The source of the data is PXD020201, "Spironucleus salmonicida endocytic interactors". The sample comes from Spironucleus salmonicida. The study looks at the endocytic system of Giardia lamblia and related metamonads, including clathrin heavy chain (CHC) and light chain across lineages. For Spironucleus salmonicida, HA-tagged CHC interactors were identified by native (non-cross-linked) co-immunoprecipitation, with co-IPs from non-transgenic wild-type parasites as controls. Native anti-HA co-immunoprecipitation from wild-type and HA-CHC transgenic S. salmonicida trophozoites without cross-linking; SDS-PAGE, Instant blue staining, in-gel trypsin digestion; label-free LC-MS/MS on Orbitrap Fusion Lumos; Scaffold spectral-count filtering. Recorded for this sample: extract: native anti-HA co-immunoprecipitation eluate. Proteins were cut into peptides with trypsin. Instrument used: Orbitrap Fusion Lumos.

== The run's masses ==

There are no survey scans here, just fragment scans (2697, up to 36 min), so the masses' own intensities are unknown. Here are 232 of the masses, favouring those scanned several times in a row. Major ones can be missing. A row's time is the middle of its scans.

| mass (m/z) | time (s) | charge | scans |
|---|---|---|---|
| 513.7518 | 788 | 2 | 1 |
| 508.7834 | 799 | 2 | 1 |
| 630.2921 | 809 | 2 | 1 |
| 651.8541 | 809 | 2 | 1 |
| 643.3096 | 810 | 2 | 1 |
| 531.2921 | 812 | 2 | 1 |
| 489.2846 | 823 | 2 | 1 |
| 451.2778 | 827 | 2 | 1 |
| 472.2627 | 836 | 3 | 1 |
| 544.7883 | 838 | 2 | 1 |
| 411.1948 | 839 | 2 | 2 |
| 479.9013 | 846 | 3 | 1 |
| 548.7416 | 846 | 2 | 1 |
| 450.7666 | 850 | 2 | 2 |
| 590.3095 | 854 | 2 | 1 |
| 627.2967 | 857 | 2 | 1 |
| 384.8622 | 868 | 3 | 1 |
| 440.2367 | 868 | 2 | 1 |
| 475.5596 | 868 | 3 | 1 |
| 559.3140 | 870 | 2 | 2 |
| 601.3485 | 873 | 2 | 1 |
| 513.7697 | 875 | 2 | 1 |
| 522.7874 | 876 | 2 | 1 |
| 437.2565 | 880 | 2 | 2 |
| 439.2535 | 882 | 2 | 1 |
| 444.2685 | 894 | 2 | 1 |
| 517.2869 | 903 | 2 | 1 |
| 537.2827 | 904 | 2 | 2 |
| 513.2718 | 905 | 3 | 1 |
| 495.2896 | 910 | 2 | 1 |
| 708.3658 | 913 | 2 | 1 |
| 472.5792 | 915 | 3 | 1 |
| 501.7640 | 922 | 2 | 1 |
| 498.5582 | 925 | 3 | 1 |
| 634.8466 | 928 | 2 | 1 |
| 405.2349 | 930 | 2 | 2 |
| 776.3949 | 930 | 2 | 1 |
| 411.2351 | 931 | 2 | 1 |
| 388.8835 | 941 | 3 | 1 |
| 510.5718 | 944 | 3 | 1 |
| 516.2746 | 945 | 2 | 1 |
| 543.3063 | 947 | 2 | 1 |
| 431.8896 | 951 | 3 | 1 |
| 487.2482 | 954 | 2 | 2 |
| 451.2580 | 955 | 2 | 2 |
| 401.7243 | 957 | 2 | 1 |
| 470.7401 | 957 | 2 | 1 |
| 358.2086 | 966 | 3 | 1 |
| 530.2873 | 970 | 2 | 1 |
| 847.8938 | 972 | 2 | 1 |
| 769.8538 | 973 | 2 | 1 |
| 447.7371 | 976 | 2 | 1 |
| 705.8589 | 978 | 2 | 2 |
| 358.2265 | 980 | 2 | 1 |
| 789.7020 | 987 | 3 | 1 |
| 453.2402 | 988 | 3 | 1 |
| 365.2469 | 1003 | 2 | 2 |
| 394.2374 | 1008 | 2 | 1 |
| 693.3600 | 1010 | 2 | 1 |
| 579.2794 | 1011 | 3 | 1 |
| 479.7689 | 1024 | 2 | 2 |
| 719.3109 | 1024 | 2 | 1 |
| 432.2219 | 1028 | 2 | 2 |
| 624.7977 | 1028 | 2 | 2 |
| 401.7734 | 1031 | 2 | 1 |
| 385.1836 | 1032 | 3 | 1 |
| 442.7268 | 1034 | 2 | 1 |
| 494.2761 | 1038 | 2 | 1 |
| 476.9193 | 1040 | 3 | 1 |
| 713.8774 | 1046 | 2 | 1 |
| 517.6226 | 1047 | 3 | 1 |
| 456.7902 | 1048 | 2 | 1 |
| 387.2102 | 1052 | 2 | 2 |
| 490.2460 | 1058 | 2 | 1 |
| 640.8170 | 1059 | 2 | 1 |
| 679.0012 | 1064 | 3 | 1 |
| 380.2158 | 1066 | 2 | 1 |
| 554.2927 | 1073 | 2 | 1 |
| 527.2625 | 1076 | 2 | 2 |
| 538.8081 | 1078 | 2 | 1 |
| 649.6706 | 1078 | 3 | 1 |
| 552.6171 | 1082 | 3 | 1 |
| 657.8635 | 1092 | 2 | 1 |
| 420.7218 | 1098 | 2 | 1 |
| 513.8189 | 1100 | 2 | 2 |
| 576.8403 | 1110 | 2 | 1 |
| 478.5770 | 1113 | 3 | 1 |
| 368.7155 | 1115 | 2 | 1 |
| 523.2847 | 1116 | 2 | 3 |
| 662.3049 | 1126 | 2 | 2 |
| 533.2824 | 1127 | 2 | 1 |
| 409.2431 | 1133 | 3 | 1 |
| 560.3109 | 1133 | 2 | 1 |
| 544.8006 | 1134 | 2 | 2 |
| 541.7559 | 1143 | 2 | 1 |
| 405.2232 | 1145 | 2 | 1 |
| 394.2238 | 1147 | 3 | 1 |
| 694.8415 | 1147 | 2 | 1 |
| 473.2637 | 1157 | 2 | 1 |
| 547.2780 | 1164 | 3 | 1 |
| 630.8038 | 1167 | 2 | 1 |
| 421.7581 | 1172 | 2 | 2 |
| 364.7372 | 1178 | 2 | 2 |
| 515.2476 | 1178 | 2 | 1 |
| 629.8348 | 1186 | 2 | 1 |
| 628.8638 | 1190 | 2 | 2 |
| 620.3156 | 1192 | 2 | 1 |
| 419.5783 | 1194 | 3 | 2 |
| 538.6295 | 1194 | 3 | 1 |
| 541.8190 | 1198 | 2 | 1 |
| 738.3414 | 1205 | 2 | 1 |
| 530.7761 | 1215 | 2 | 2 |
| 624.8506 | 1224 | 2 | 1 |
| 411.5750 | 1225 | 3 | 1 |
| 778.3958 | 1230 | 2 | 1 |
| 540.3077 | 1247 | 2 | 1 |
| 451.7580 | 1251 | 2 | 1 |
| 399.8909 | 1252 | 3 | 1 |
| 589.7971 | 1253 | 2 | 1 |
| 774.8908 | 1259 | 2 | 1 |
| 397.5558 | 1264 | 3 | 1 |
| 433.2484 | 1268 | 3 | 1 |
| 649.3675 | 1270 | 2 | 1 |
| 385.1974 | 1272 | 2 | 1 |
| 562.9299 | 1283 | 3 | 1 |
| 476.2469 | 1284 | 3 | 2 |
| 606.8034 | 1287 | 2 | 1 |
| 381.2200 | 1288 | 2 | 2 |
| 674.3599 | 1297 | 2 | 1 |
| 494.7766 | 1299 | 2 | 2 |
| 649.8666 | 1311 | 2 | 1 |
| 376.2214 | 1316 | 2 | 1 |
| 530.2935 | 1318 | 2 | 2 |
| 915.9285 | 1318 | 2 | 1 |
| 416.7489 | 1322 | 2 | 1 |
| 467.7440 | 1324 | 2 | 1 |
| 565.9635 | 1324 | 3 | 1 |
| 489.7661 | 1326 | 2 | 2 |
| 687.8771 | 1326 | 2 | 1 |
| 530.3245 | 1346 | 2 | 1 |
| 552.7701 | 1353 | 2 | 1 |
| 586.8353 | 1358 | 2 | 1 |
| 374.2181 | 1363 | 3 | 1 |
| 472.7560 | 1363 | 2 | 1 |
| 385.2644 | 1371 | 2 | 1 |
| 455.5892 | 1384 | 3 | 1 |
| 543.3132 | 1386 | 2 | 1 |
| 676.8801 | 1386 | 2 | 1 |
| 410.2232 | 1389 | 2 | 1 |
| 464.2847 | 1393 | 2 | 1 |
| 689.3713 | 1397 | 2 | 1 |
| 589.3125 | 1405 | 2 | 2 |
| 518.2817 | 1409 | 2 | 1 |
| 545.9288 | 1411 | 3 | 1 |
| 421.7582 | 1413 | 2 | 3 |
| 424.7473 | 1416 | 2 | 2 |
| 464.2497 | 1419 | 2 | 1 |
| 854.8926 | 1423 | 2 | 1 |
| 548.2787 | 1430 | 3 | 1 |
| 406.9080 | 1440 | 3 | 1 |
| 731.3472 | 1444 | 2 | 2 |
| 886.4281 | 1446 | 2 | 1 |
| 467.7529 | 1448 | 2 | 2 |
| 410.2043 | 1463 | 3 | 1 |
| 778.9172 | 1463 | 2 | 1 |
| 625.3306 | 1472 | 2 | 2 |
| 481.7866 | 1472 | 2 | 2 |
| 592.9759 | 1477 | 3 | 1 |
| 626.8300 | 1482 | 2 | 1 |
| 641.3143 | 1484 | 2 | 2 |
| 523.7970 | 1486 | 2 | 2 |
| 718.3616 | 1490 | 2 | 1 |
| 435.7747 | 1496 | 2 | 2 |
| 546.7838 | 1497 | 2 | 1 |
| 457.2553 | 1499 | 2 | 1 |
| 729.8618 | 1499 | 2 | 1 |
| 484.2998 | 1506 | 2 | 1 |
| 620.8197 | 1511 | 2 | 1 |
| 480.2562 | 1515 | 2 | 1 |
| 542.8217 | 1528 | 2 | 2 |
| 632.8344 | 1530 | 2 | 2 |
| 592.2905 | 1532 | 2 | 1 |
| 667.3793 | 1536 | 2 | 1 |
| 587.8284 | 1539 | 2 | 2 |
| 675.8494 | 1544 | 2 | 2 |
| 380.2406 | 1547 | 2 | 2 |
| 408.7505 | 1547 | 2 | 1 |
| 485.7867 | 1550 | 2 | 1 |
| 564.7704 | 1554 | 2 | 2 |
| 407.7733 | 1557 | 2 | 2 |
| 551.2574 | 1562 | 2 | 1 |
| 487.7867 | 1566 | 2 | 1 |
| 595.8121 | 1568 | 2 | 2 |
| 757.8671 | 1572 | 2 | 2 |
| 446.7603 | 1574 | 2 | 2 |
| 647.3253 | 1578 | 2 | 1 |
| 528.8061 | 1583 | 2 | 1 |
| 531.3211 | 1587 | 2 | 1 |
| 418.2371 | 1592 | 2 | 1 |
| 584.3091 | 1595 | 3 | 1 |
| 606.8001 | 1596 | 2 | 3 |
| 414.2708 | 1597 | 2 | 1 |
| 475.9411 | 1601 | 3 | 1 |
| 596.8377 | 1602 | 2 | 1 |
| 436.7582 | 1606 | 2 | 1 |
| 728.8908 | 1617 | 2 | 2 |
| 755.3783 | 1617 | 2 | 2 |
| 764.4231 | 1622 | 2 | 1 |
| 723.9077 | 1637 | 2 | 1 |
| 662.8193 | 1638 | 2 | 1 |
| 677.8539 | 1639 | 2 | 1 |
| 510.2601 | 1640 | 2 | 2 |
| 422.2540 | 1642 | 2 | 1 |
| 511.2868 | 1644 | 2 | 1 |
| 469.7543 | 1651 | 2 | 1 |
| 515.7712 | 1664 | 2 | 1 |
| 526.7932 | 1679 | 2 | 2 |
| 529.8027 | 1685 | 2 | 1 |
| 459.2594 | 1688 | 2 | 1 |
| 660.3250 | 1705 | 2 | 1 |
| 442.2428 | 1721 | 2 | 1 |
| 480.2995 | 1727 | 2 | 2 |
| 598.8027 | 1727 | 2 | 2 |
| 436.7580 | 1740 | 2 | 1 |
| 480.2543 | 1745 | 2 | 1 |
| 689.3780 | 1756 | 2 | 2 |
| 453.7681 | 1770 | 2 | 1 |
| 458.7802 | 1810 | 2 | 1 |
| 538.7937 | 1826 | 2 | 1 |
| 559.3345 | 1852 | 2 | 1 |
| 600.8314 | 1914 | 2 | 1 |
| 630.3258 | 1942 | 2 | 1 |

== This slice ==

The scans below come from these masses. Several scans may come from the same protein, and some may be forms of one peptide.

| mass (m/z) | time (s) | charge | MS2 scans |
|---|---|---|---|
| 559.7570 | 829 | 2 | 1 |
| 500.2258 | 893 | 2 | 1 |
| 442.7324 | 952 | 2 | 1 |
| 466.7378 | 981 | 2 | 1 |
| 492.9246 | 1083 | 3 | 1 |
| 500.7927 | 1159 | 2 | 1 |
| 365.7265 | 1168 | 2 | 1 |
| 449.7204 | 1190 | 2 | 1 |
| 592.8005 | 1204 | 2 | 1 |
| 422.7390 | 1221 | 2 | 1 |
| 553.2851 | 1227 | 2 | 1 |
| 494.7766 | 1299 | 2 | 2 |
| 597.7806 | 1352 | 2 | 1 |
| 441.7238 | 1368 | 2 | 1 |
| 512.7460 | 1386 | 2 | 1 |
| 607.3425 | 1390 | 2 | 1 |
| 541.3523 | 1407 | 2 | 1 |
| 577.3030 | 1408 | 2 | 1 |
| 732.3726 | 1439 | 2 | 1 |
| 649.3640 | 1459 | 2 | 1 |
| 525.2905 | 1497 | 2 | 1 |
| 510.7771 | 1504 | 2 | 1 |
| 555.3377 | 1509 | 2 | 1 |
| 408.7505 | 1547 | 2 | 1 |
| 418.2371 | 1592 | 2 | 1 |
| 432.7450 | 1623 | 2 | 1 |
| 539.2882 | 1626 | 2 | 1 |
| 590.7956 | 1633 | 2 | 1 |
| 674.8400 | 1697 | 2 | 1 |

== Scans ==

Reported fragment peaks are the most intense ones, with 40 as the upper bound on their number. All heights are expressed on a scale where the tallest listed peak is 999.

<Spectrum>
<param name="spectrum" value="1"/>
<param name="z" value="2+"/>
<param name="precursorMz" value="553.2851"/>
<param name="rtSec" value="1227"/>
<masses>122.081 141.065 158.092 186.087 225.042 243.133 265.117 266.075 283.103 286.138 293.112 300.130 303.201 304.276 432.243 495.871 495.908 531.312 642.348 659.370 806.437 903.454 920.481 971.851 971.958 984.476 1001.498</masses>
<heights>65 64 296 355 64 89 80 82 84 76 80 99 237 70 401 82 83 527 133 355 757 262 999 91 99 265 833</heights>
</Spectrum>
Ion assignments: 303.201 = y3, 432.243 = y4, 531.312 = y5, 659.370 = y6, 806.437 = y7, 920.481 = y8, 186.087 = b2, 300.130 = b3, 642.348 = y6-17, 903.454 = y8-17, 283.103 = b3-17, 158.092 = a2, 286.138 = internal-VEG
Rank 1: NANFQVEGVK, almost certain, 99%

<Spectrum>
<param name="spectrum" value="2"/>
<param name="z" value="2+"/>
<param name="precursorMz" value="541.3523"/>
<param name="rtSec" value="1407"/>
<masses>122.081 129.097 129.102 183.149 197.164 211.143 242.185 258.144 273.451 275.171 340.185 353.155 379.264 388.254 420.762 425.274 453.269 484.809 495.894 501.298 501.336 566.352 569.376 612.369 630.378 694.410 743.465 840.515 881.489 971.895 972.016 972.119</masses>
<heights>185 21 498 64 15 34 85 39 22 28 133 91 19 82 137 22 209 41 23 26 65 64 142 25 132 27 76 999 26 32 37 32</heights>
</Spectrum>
Ion assignments: 275.171 = y2, 388.254 = y3, 501.336 = y4, 630.378 = y5, 743.465 = y6, 840.515 = y7, 420.762 = y7^2, 484.809 = y8^2, 242.185 = b2, 129.102 = y1-18, 258.144 = y2-17, 612.369 = y5-18, 183.149 = internal-PI-28, 211.143 = internal-PI, 340.185 = internal-PIE, 453.269 = internal-PIEI, 566.352 = internal-PIEII, 694.410 = internal-PIEIIQ
Rank 1: LKPIEIIQK, almost certain, 99%

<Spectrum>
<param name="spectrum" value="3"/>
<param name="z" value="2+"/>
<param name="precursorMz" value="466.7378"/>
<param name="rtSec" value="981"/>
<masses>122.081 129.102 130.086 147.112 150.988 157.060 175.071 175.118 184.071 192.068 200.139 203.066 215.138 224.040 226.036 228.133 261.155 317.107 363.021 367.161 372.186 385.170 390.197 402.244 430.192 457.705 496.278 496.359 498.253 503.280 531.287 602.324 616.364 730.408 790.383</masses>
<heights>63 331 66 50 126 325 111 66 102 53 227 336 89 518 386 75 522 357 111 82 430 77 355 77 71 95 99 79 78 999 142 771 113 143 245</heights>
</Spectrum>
Ion assignments: 147.112 = y1, 261.155 = y2, 390.197 = y3, 503.280 = y4, 616.364 = y5, 730.408 = y6, 203.066 = b2, 317.107 = b3, 430.192 = b4, 129.102 = y1-18, 130.086 = y1-17, 372.186 = y3-18, 175.071 = a2, 200.139 = internal-NI-28, 228.133 = internal-NI
Rank 1: SDNIIENK, almost certain, 99%

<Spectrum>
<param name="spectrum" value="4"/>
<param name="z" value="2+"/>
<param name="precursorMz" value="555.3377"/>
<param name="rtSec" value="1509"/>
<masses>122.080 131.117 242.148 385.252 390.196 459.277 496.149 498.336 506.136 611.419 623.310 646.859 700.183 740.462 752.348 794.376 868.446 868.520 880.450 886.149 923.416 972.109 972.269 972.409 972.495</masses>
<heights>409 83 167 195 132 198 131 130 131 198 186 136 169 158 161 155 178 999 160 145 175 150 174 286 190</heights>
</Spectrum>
Ion assignments: 385.252 = y3, 498.336 = y4, 611.419 = y5, 740.462 = y6, 868.520 = y7, 242.148 = b2
Rank 1: IQQEIIIPR, almost certain, 99%

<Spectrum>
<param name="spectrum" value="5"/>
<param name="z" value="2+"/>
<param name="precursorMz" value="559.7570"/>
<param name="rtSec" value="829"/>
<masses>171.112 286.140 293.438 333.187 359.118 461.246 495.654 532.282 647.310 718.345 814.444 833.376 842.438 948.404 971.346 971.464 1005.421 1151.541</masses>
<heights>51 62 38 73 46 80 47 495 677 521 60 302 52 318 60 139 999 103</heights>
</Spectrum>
Ion assignments: 333.187 = y3, 461.246 = y4, 532.282 = y5, 647.310 = y6, 718.345 = y7, 833.376 = y8, 948.404 = y9, 1005.421 = y10, 171.112 = b2, 286.140 = b3, 359.118 = internal-GDDA
Rank 1: LGDDADAQASR, almost certain, 99%

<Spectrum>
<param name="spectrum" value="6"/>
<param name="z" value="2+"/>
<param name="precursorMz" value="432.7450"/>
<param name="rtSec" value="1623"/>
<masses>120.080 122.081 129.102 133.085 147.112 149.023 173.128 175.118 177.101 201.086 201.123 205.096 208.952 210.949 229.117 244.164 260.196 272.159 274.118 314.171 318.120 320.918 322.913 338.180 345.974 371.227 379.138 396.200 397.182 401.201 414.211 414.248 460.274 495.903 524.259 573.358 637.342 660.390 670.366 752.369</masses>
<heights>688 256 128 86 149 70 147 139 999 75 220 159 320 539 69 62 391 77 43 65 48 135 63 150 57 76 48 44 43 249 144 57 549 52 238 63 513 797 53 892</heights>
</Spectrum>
Ion assignments: 147.112 = y1, 260.196 = y2, 460.274 = y4, 573.358 = y5, 660.390 = y6, 205.096 = b2, 129.102 = y1-18, 371.227 = y3-18, 274.118 = b3-18, 177.101 = a2, 173.128 = internal-SI-28, 201.086 = internal-AE, 201.123 = internal-SI, 272.159 = internal-SIA, 314.171 = internal-IAE, 401.201 = internal-SIAE, 120.080 = immonium F
Rank 1: GFSIAELK, almost certain, 99%

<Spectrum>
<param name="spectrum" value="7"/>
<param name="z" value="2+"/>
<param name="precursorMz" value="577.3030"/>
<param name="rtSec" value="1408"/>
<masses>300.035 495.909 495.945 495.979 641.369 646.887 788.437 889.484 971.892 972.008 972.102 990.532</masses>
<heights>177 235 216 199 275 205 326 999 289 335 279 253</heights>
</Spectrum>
Ion assignments: 641.369 = y5, 788.437 = y6, 889.484 = y7, 990.532 = y8
Rank 1: YTTFQIQPR, almost certain, 99%

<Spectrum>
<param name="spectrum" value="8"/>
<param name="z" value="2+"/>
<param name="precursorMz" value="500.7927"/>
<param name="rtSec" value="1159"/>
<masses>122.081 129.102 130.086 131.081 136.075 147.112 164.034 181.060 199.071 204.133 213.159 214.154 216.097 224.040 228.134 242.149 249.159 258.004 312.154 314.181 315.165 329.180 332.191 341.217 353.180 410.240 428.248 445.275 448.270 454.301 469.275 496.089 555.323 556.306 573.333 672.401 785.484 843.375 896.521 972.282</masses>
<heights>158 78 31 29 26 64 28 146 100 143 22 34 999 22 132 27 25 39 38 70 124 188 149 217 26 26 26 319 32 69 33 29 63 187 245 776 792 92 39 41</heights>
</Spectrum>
Ion assignments: 147.112 = y1, 204.133 = y2, 332.191 = y3, 445.275 = y4, 573.333 = y5, 672.401 = y6, 785.484 = y7, 216.097 = b2, 329.180 = b3, 428.248 = b4, 556.306 = b5, 129.102 = y1-18, 130.086 = y1-17, 314.181 = y3-18, 315.165 = y3-17, 896.521 = y8-17, 199.071 = b2-17, 312.154 = b3-17, 410.240 = b4-18, 213.159 = internal-IV, 214.154 = internal-QI-28, 228.134 = internal-VQ, 242.149 = internal-QI, 341.217 = internal-QIV, 454.301 = internal-IVQL, 469.275 = internal-QIVQ
Rank 1: SQIVQLQGK, almost certain, 99%

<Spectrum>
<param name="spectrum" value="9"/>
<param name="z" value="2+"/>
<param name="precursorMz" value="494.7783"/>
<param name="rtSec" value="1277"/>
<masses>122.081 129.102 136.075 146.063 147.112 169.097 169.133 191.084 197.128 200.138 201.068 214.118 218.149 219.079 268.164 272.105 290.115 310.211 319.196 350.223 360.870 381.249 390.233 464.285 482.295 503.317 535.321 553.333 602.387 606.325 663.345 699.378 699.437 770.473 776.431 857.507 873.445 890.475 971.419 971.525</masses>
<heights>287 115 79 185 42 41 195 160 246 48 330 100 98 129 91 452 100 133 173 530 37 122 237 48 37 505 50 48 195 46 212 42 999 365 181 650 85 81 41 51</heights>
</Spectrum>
Ion assignments: 147.112 = y1, 218.149 = y2, 319.196 = y3, 390.233 = y4, 503.317 = y5, 602.387 = y6, 699.437 = y7, 350.223 = y7^2, 770.473 = y8, 857.507 = y9, 219.079 = b2, 290.115 = b3, 129.102 = y1-18, 200.138 = y2-18, 201.068 = b2-18, 272.105 = b3-18, 191.084 = a2, 169.097 = internal-AP, 169.133 = internal-PV-28, 197.128 = internal-PV, 268.164 = internal-APV, 310.211 = internal-PVI, 381.249 = internal-APVI, 482.295 = internal-PVIAT, 553.333 = internal-PVIATA
Rank 1: MSAPVIATAK, almost certain, 99%

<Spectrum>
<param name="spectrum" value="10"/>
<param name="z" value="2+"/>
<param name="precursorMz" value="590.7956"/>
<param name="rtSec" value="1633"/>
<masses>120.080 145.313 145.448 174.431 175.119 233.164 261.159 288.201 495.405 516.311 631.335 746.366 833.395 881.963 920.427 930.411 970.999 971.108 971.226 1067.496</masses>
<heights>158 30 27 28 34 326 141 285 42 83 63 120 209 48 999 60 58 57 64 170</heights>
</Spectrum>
Ion assignments: 175.119 = y1, 288.201 = y2, 516.311 = y4, 631.335 = y5, 746.366 = y6, 833.395 = y7, 920.427 = y8, 1067.496 = y9, 261.159 = b2, 233.164 = a2, 120.080 = immonium F
Rank 1: LFSSDDLDLR, almost certain, 99%

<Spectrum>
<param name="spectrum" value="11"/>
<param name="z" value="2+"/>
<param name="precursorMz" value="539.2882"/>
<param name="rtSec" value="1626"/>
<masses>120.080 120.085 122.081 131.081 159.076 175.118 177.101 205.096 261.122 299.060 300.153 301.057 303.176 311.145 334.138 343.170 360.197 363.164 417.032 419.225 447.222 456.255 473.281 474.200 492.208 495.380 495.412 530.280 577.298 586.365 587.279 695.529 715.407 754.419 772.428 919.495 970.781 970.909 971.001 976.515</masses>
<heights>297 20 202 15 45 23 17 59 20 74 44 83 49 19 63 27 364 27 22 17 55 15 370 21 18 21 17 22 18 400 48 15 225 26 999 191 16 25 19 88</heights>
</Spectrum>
Ion assignments: 175.118 = y1, 303.176 = y3, 360.197 = y4, 473.281 = y5, 586.365 = y6, 715.407 = y7, 772.428 = y8, 919.495 = y9, 976.515 = y10, 159.076 = b2, 363.164 = b4, 492.208 = b5, 343.170 = y4-17, 456.255 = y5-17, 754.419 = y8-18, 474.200 = b5-18, 587.279 = b6-18, 131.081 = a2, 530.280 = p-18^2, 177.101 = internal-GF-28, 205.096 = internal-GF, 300.153 = internal-GEL, 334.138 = internal-FGE, 447.222 = internal-FGEL, 120.080 = immonium F
Rank 1: TGFGELIGGAR, almost certain, 99%

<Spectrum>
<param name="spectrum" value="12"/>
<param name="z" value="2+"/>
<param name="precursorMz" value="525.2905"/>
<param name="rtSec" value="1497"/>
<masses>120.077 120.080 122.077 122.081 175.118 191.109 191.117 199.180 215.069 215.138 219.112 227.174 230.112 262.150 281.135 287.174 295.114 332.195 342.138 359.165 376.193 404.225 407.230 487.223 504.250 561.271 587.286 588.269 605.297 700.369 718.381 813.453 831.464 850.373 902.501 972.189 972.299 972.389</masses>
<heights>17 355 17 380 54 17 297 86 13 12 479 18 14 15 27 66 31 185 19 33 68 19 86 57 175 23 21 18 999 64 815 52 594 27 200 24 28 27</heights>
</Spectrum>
Ion assignments: 175.118 = y1, 262.150 = y2, 376.193 = y3, 504.250 = y4, 605.297 = y5, 718.381 = y6, 831.464 = y7, 902.501 = y8, 219.112 = b2, 332.195 = b3, 359.165 = y3-17, 487.223 = y4-17, 587.286 = y5-18, 588.269 = y5-17, 700.369 = y6-18, 813.453 = y7-18, 407.230 = y7-18^2, 191.117 = a2, 199.180 = internal-LL-28, 215.138 = internal-LT, 227.174 = internal-LL, 230.112 = internal-TQ, 120.080 = immonium F
Rank 1: FALLTQNSR, almost certain, 99%

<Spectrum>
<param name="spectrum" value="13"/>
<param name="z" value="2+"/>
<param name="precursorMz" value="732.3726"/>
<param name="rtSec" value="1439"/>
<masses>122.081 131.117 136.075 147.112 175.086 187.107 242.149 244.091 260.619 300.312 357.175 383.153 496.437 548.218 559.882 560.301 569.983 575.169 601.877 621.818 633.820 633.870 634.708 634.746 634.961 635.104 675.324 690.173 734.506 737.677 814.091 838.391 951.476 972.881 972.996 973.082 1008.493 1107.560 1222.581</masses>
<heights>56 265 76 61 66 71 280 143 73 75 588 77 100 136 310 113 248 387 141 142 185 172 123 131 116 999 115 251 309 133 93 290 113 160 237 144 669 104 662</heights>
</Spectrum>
Ion assignments: 147.112 = y1, 560.301 = y5, 675.324 = y6, 838.391 = y7, 951.476 = y8, 1008.493 = y9, 1107.560 = y10, 1222.581 = y11, 242.149 = b2, 357.175 = b3, 136.075 = immonium Y
Rank 1: LQDVGLYDAQDVK, almost certain, 99%

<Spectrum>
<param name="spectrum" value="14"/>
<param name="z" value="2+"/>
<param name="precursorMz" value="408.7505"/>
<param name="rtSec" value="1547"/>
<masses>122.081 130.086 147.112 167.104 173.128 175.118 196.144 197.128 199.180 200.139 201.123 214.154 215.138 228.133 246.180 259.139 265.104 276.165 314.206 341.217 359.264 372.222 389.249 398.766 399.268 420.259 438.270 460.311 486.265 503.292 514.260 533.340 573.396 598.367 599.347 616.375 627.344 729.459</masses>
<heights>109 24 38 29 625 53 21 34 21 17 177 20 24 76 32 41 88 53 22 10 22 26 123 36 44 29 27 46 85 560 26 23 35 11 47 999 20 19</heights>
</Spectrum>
Ion assignments: 175.118 = y1, 276.165 = y2, 389.249 = y3, 503.292 = y4, 616.375 = y5, 729.459 = y6, 201.123 = b2, 314.206 = b3, 259.139 = y2-17, 372.222 = y3-17, 486.265 = y4-17, 598.367 = y5-18, 599.347 = y5-17, 173.128 = a2, 197.128 = internal-LT-18, 200.139 = internal-LN-28, 215.138 = internal-LT, 228.133 = internal-LN, 341.217 = internal-LLN
Rank 1: SLLNLTR, highly likely, 95%

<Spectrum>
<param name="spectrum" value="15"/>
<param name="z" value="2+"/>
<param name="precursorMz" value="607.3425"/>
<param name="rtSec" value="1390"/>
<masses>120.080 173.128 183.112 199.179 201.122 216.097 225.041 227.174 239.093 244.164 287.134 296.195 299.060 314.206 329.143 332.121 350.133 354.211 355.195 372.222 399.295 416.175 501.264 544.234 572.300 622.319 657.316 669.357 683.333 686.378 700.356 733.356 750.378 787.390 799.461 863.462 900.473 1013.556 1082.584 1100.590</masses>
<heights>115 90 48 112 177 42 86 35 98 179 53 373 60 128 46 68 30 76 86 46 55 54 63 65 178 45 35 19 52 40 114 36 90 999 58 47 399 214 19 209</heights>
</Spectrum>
Ion assignments: 244.164 = y2, 372.222 = y3, 501.264 = y4, 572.300 = y5, 700.356 = y6, 787.390 = y7, 900.473 = y8, 1013.556 = y9, 1100.590 = y10, 201.122 = b2, 314.206 = b3, 354.211 = y3-18, 355.195 = y3-17, 683.333 = y6-17, 1082.584 = y10-18, 183.112 = b2-18, 296.195 = b3-18, 173.128 = a2, 199.179 = internal-LI-28, 216.097 = internal-SQ, 227.174 = internal-LI, 287.134 = internal-SQA, 329.143 = internal-QAE, 416.175 = internal-SQAE
Rank 1: ISLISQAEQPK, almost certain, 99%
Further peaks fit a co-eluting peptide: DSFIQNM(+15.99)TLK, charge 2, m/z 606.80; its peaks: 350.133 = b3, 622.319 = y5, 750.378 = y6, 863.462 = y7

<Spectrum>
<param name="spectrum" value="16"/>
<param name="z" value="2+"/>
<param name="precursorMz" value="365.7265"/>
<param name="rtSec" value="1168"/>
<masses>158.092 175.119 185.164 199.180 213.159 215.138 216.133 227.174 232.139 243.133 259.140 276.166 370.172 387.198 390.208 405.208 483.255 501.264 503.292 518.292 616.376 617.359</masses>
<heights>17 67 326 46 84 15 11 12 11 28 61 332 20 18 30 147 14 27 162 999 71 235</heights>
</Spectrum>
Ion assignments: no assignments
Rank 1: unidentified

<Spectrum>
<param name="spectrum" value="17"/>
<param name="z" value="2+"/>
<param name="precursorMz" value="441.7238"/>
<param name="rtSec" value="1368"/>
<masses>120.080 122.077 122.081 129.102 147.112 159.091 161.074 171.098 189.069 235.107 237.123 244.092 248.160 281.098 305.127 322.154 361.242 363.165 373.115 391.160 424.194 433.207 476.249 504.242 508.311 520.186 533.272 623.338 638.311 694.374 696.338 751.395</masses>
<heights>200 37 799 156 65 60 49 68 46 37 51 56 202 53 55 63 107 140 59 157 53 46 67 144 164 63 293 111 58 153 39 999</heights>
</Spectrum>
Ion assignments: 147.112 = y1, 248.160 = y2, 361.242 = y3, 508.311 = y4, 623.338 = y5, 694.374 = y6, 751.395 = y7, 189.069 = b2, 129.102 = y1-18, 161.074 = a2, 433.207 = p-17^2, 244.092 = internal-GAD, 391.160 = internal-GADF, 120.080 = immonium F
Rank 1: MGADFITK, almost certain, 99%

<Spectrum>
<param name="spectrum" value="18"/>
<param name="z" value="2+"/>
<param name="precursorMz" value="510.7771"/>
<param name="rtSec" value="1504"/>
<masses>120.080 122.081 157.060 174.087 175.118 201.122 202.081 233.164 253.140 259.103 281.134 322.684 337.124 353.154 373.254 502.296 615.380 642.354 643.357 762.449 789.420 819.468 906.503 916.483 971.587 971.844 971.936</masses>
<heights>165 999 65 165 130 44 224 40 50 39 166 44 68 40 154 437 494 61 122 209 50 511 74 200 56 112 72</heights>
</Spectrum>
Ion assignments: 175.118 = y1, 373.254 = y3, 502.296 = y4, 615.380 = y5, 762.449 = y6, 819.468 = y7, 906.503 = y8, 202.081 = b2, 259.103 = b3, 174.087 = a2, 120.080 = immonium F
Rank 1: NSGFIEVVR, almost certain, 99%

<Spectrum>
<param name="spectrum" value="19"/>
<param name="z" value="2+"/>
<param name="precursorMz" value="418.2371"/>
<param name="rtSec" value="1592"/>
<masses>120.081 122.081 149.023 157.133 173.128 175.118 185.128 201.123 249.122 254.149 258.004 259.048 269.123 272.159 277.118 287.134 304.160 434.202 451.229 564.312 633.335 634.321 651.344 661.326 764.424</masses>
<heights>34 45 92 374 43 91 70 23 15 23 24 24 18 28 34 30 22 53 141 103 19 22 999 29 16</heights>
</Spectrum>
Ion assignments: 175.118 = y1, 304.160 = y2, 451.229 = y3, 564.312 = y4, 651.344 = y5, 764.424 = y6, 185.128 = b2, 272.159 = b3, 287.134 = y2-17, 434.202 = y3-17, 633.335 = y5-18, 634.321 = y5-17, 254.149 = b3-18, 157.133 = a2, 173.128 = internal-IS-28, 201.123 = internal-IS, 249.122 = internal-FE-28, 277.118 = internal-FE, 120.081 = immonium F
Rank 1: AISLFER, almost certain, 99%

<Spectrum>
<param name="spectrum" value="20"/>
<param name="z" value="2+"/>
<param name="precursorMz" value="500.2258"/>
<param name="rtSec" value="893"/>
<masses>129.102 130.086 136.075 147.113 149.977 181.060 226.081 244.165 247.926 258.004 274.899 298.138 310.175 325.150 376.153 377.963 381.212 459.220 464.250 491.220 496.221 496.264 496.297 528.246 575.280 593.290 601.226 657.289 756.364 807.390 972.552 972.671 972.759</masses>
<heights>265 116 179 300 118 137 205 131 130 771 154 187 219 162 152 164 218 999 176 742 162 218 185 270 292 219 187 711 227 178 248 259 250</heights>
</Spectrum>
Ion assignments: 147.113 = y1, 310.175 = y2, 381.212 = y3, 528.246 = y4, 657.289 = y5, 756.364 = y6, 129.102 = y1-18, 130.086 = y1-17, 464.250 = y4-64, 593.290 = y5-64, 807.390 = y7-64, 226.081 = b2-18, 325.150 = b3-18, 601.226 = b5-18, 491.220 = p-18^2, 376.153 = internal-VEM(+15.99), 136.075 = immonium Y
Rank 1: QDVEM(+15.99)AYK, almost certain, 99%

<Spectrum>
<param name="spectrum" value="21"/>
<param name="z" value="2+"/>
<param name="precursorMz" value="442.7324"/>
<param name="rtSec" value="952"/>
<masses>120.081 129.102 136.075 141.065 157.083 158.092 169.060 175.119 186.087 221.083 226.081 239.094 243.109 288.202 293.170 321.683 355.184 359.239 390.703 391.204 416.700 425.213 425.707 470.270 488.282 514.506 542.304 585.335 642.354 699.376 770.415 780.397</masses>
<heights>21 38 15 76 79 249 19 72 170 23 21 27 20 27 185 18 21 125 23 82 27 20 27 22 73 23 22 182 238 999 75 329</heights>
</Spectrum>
Ion assignments: 175.119 = y1, 288.202 = y2, 359.239 = y3, 488.282 = y4, 585.335 = y5, 293.170 = y5^2, 642.354 = y6, 321.683 = y6^2, 699.376 = y7, 770.415 = y8, 186.087 = b2, 243.109 = b3, 470.270 = y4-18, 169.060 = b2-17, 226.081 = b3-17, 158.092 = a2
Rank 1: NAGGPEALR, almost certain, 99%

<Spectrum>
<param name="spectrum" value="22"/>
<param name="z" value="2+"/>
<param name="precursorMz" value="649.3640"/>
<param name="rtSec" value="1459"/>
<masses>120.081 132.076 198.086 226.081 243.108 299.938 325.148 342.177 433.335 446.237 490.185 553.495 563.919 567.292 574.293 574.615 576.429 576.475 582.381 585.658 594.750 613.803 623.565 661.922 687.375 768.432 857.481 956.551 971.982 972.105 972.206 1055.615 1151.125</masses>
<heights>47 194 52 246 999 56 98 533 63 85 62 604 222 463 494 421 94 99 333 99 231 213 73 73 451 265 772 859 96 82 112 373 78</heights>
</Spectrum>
Ion assignments: 446.237 = y5, 574.293 = y7, 687.375 = y8, 857.481 = y10, 956.551 = y11, 1055.615 = y12, 243.108 = b2, 342.177 = b3, 226.081 = b2-17, 325.148 = b3-17
Rank 1: NQVVGLLGANGAGK, highly likely, 90%

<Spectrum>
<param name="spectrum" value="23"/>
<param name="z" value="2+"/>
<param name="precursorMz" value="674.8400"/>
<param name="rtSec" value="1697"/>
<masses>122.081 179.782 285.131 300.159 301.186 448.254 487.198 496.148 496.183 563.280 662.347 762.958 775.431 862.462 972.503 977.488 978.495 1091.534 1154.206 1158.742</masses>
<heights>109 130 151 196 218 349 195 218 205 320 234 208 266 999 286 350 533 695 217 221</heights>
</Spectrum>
Ion assignments: 301.186 = y3, 448.254 = y4, 563.280 = y5, 662.347 = y6, 775.431 = y7, 862.462 = y8, 977.488 = y9, 1091.534 = y10
Rank 1: SGLNDSLVDFGPK, almost certain, 99%

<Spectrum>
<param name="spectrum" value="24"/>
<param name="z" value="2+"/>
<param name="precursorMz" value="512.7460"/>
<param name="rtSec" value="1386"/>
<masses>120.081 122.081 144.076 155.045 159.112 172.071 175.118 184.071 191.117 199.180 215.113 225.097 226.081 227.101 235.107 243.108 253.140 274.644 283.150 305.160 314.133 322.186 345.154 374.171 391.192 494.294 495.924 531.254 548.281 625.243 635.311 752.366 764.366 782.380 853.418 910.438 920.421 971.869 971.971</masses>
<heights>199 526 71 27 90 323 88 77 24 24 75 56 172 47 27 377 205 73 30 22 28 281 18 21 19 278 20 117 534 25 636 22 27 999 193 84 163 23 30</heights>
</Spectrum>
Ion assignments: 175.118 = y1, 322.186 = y2, 548.281 = y4, 274.644 = y4^2, 635.311 = y5, 782.380 = y6, 853.418 = y7, 910.438 = y8, 172.071 = b2, 243.108 = b3, 305.160 = y2-17, 531.254 = y4-17, 764.366 = y6-18, 155.045 = b2-17, 225.097 = b3-18, 226.081 = b3-17, 144.076 = a2, 215.113 = a3, 227.101 = internal-PE, 235.107 = internal-FS, 314.133 = internal-SPE, 374.171 = internal-PEF, 120.081 = immonium F
Rank 1: NGAFSPEFR, almost certain, 99%

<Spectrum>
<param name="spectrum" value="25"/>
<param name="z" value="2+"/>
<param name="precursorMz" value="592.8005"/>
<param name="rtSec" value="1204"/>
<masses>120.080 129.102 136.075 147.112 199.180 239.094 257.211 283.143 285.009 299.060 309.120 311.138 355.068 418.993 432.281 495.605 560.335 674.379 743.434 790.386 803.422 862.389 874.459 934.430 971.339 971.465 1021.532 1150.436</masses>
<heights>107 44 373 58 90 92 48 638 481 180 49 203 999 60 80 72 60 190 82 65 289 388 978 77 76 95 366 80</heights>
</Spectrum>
Ion assignments: 147.112 = y1, 432.281 = y4, 560.335 = y5, 674.379 = y6, 803.422 = y7, 874.459 = y8, 1021.532 = y9, 311.138 = b2, 129.102 = y1-18, 283.143 = a2, 120.080 = immonium F, 136.075 = immonium Y
Rank 1: YFAENQTLAK, almost certain, 99%

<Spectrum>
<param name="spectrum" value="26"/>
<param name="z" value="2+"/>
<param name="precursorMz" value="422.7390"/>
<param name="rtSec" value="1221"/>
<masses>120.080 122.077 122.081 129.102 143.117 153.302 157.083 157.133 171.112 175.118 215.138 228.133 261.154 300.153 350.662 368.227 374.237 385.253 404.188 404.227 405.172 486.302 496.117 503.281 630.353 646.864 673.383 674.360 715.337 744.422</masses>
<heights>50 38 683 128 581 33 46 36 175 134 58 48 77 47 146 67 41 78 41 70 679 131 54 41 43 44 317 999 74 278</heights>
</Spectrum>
Ion assignments: 175.118 = y1, 385.253 = y3, 486.302 = y4, 674.360 = y6, 171.112 = b2, 228.133 = b3, 368.227 = y3-17, 143.117 = a2
Rank 1: AVGMTPIR, almost certain, 98%

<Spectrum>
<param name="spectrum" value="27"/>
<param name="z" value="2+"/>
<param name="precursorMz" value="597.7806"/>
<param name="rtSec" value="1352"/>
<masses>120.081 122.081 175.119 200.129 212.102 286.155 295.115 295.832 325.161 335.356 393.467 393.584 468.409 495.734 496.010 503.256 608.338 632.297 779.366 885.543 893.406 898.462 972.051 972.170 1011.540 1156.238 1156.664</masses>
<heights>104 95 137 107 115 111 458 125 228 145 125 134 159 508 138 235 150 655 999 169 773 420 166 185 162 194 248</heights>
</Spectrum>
Ion assignments: 175.119 = y1, 503.256 = y4, 632.297 = y5, 779.366 = y6, 893.406 = y7, 495.734 = y8^2, 212.102 = internal-PN, 120.081 = immonium F
Rank 1: FGPNFEAQER, almost certain, 99%

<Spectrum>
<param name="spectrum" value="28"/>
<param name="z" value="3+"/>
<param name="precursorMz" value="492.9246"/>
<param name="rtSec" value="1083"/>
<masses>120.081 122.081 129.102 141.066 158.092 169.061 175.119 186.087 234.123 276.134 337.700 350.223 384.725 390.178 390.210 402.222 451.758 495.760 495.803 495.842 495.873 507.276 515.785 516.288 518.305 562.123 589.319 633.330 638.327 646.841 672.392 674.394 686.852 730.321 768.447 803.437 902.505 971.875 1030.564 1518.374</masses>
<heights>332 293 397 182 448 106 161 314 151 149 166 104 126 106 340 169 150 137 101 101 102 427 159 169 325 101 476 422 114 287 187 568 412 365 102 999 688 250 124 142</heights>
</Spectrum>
Relative to scan 1, the neutral mass is about 371.20 Da heavier. Shared peaks include scan 1's b2. Moved by the same mass: scan 1's y3 to 674.394 (y6 here), y4 to 803.437 (y7 here), y5 to 902.505 (y8 here), y6 to 1030.564 (y9 here).
Ion assignments: 175.119 = y1, 390.210 = y3, 518.305 = y4, 674.394 = y6, 337.700 = y6^2, 803.437 = y7, 402.222 = y7^2, 902.505 = y8, 451.758 = y8^2, 1030.564 = y9, 515.785 = y9^2, 589.319 = y10^2, 186.087 = b2, 507.276 = y9-17^2, 169.061 = b2-17, 158.092 = a2, 276.134 = internal-FQ, 390.178 = internal-NFQ, 120.081 = immonium F, 516.288 = y9^2 isotope
Rank 1: NANFQVEGVKNTR, almost certain, 99%

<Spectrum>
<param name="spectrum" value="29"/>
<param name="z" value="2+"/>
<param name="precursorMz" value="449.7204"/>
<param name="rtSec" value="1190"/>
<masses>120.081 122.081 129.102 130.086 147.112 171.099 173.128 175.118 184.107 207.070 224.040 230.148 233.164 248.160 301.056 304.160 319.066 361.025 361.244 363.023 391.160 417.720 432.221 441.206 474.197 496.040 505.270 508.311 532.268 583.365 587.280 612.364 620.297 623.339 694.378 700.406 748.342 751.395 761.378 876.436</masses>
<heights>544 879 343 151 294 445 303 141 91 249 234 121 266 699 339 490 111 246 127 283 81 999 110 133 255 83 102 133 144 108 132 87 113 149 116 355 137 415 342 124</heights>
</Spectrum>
Relative to scan 17, the neutral mass is about 15.99 Da heavier. Shared peaks include scan 17's y1, y2, y3, y4, y5, y6 and y7.
Ion assignments: 147.112 = y1, 248.160 = y2, 361.244 = y3, 508.311 = y4, 623.339 = y5, 694.378 = y6, 751.395 = y7, 129.102 = y1-18, 130.086 = y1-17, 230.148 = y2-18, 474.197 = b5-64, 587.280 = b6-64, 417.720 = p-64^2, 441.206 = p-17^2, 391.160 = internal-GADF, 120.081 = immonium F
Rank 1: M(+15.99)GADFITK, almost certain, 99%

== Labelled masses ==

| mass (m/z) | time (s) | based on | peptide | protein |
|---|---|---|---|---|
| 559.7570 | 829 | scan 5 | LGDDADAQASR | Sec7 family protein (V6M5Y1) |
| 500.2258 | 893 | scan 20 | QDVEM(+15.99)AYK | Sec7 family protein (V6M5Y1) |
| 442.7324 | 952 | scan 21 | NAGGPEALR | Sec7 family protein (V6M5Y1) |
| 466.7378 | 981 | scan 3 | SDNIIENK | EF-hand domain-containing protein (V6LN10) |
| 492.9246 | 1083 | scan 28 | NANFQVEGVKNTR | Sec7 family protein (V6M5Y1) |
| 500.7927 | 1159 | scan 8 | SQIVQLQGK | Sec7 family protein (V6M5Y1) |
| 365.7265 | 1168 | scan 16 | unassigned | - |
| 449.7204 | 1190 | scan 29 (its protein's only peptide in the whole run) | M(+15.99)GADFITK | Glycerol-3-phosphate dehydrogenase (A0A9P8RWP8) (rests on one peptide) |
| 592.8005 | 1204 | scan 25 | YFAENQTLAK | Sec7 family protein (V6M5Y1) |
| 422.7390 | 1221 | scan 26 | AVGMTPIR | Ribosomal protein L13 (V6LAZ2) |
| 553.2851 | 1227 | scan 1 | NANFQVEGVK | Sec7 family protein (V6M5Y1) |
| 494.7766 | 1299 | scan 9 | MSAPVIATAK | Ribosomal protein L13 (V6LAZ2) |
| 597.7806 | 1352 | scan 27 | FGPNFEAQER | Sec7 family protein (V6M5Y1) |
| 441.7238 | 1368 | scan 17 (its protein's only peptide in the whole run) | MGADFITK | Glycerol-3-phosphate dehydrogenase (A0A9P8RWP8) (rests on one peptide) |
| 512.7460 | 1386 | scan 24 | NGAFSPEFR | Sec7 family protein (V6M5Y1) |
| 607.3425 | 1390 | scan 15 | ISLISQAEQPK | EF-hand domain-containing protein (V6LN10) |
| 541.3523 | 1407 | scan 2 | LKPIEIIQK | EF-hand domain-containing protein (V6LN10) |
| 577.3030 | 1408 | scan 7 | YTTFQIQPR | EF-hand domain-containing protein (V6LN10) |
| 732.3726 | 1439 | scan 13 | LQDVGLYDAQDVK | ABC transporter family protein (V6LIQ0) |
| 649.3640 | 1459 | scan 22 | NQVVGLLGANGAGK | ABC transporter family protein (V6LIQ0) |
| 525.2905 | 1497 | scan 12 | FALLTQNSR | EF-hand domain-containing protein (V6LN10) |
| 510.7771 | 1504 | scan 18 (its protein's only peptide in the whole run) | NSGFIEVVR | Phosphatidylinositol 4-kinase (V6LJM4) (rests on one peptide) |
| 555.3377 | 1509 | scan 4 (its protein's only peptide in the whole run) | IQQEIIIPR | Uncharacterized protein (V6LK71) (rests on one peptide) |
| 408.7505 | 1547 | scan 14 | SLLNLTR | Sec7 family protein (V6M5Y1) |
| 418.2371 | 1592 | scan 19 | AISLFER | Sec7 family protein (V6M5Y1) |
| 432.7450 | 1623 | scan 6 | GFSIAELK | Ribosomal protein L13 (V6LAZ2) |
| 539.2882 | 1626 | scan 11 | TGFGELIGGAR | Sec7 family protein (V6M5Y1) |
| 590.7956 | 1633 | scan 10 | LFSSDDLDLR | Sec7 family protein (V6M5Y1) |
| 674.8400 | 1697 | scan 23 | SGLNDSLVDFGPK | Sec7 family protein (V6M5Y1) |

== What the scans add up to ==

- Scans 1, 5, 8, 10, 11, 14, 19, 20, 21, 23, 24, 25, 27 and 28: 14 peptides of Sec7 family protein (SS50377_11081, V6M5Y1). These scans cover residues 186-195, 301-310, 393-405, 457-464, 534-540, 616-626, 770-780, 832-838, 902-910, 933-945, 979-987, 1010-1019 and 1208-1216 of its 1536 residues.
- Scans 2, 3, 7, 12 and 15: 5 peptides of EF-hand domain-containing protein (SS50377_13996, V6LN10). These scans cover residues 81-89, 99-107 and 255-282 of its 806 residues.
- Scans 6, 9 and 26: 3 peptides of Ribosomal protein L13 (SS50377_18978, V6LAZ2). These scans cover residues 76-91 and 151-160 of its 198 residues.
- Scans 13 and 22: 2 peptides of ABC transporter family protein (SS50377_15469, V6LIQ0). These scans cover residues 578-591 and 711-723 of its 920 residues.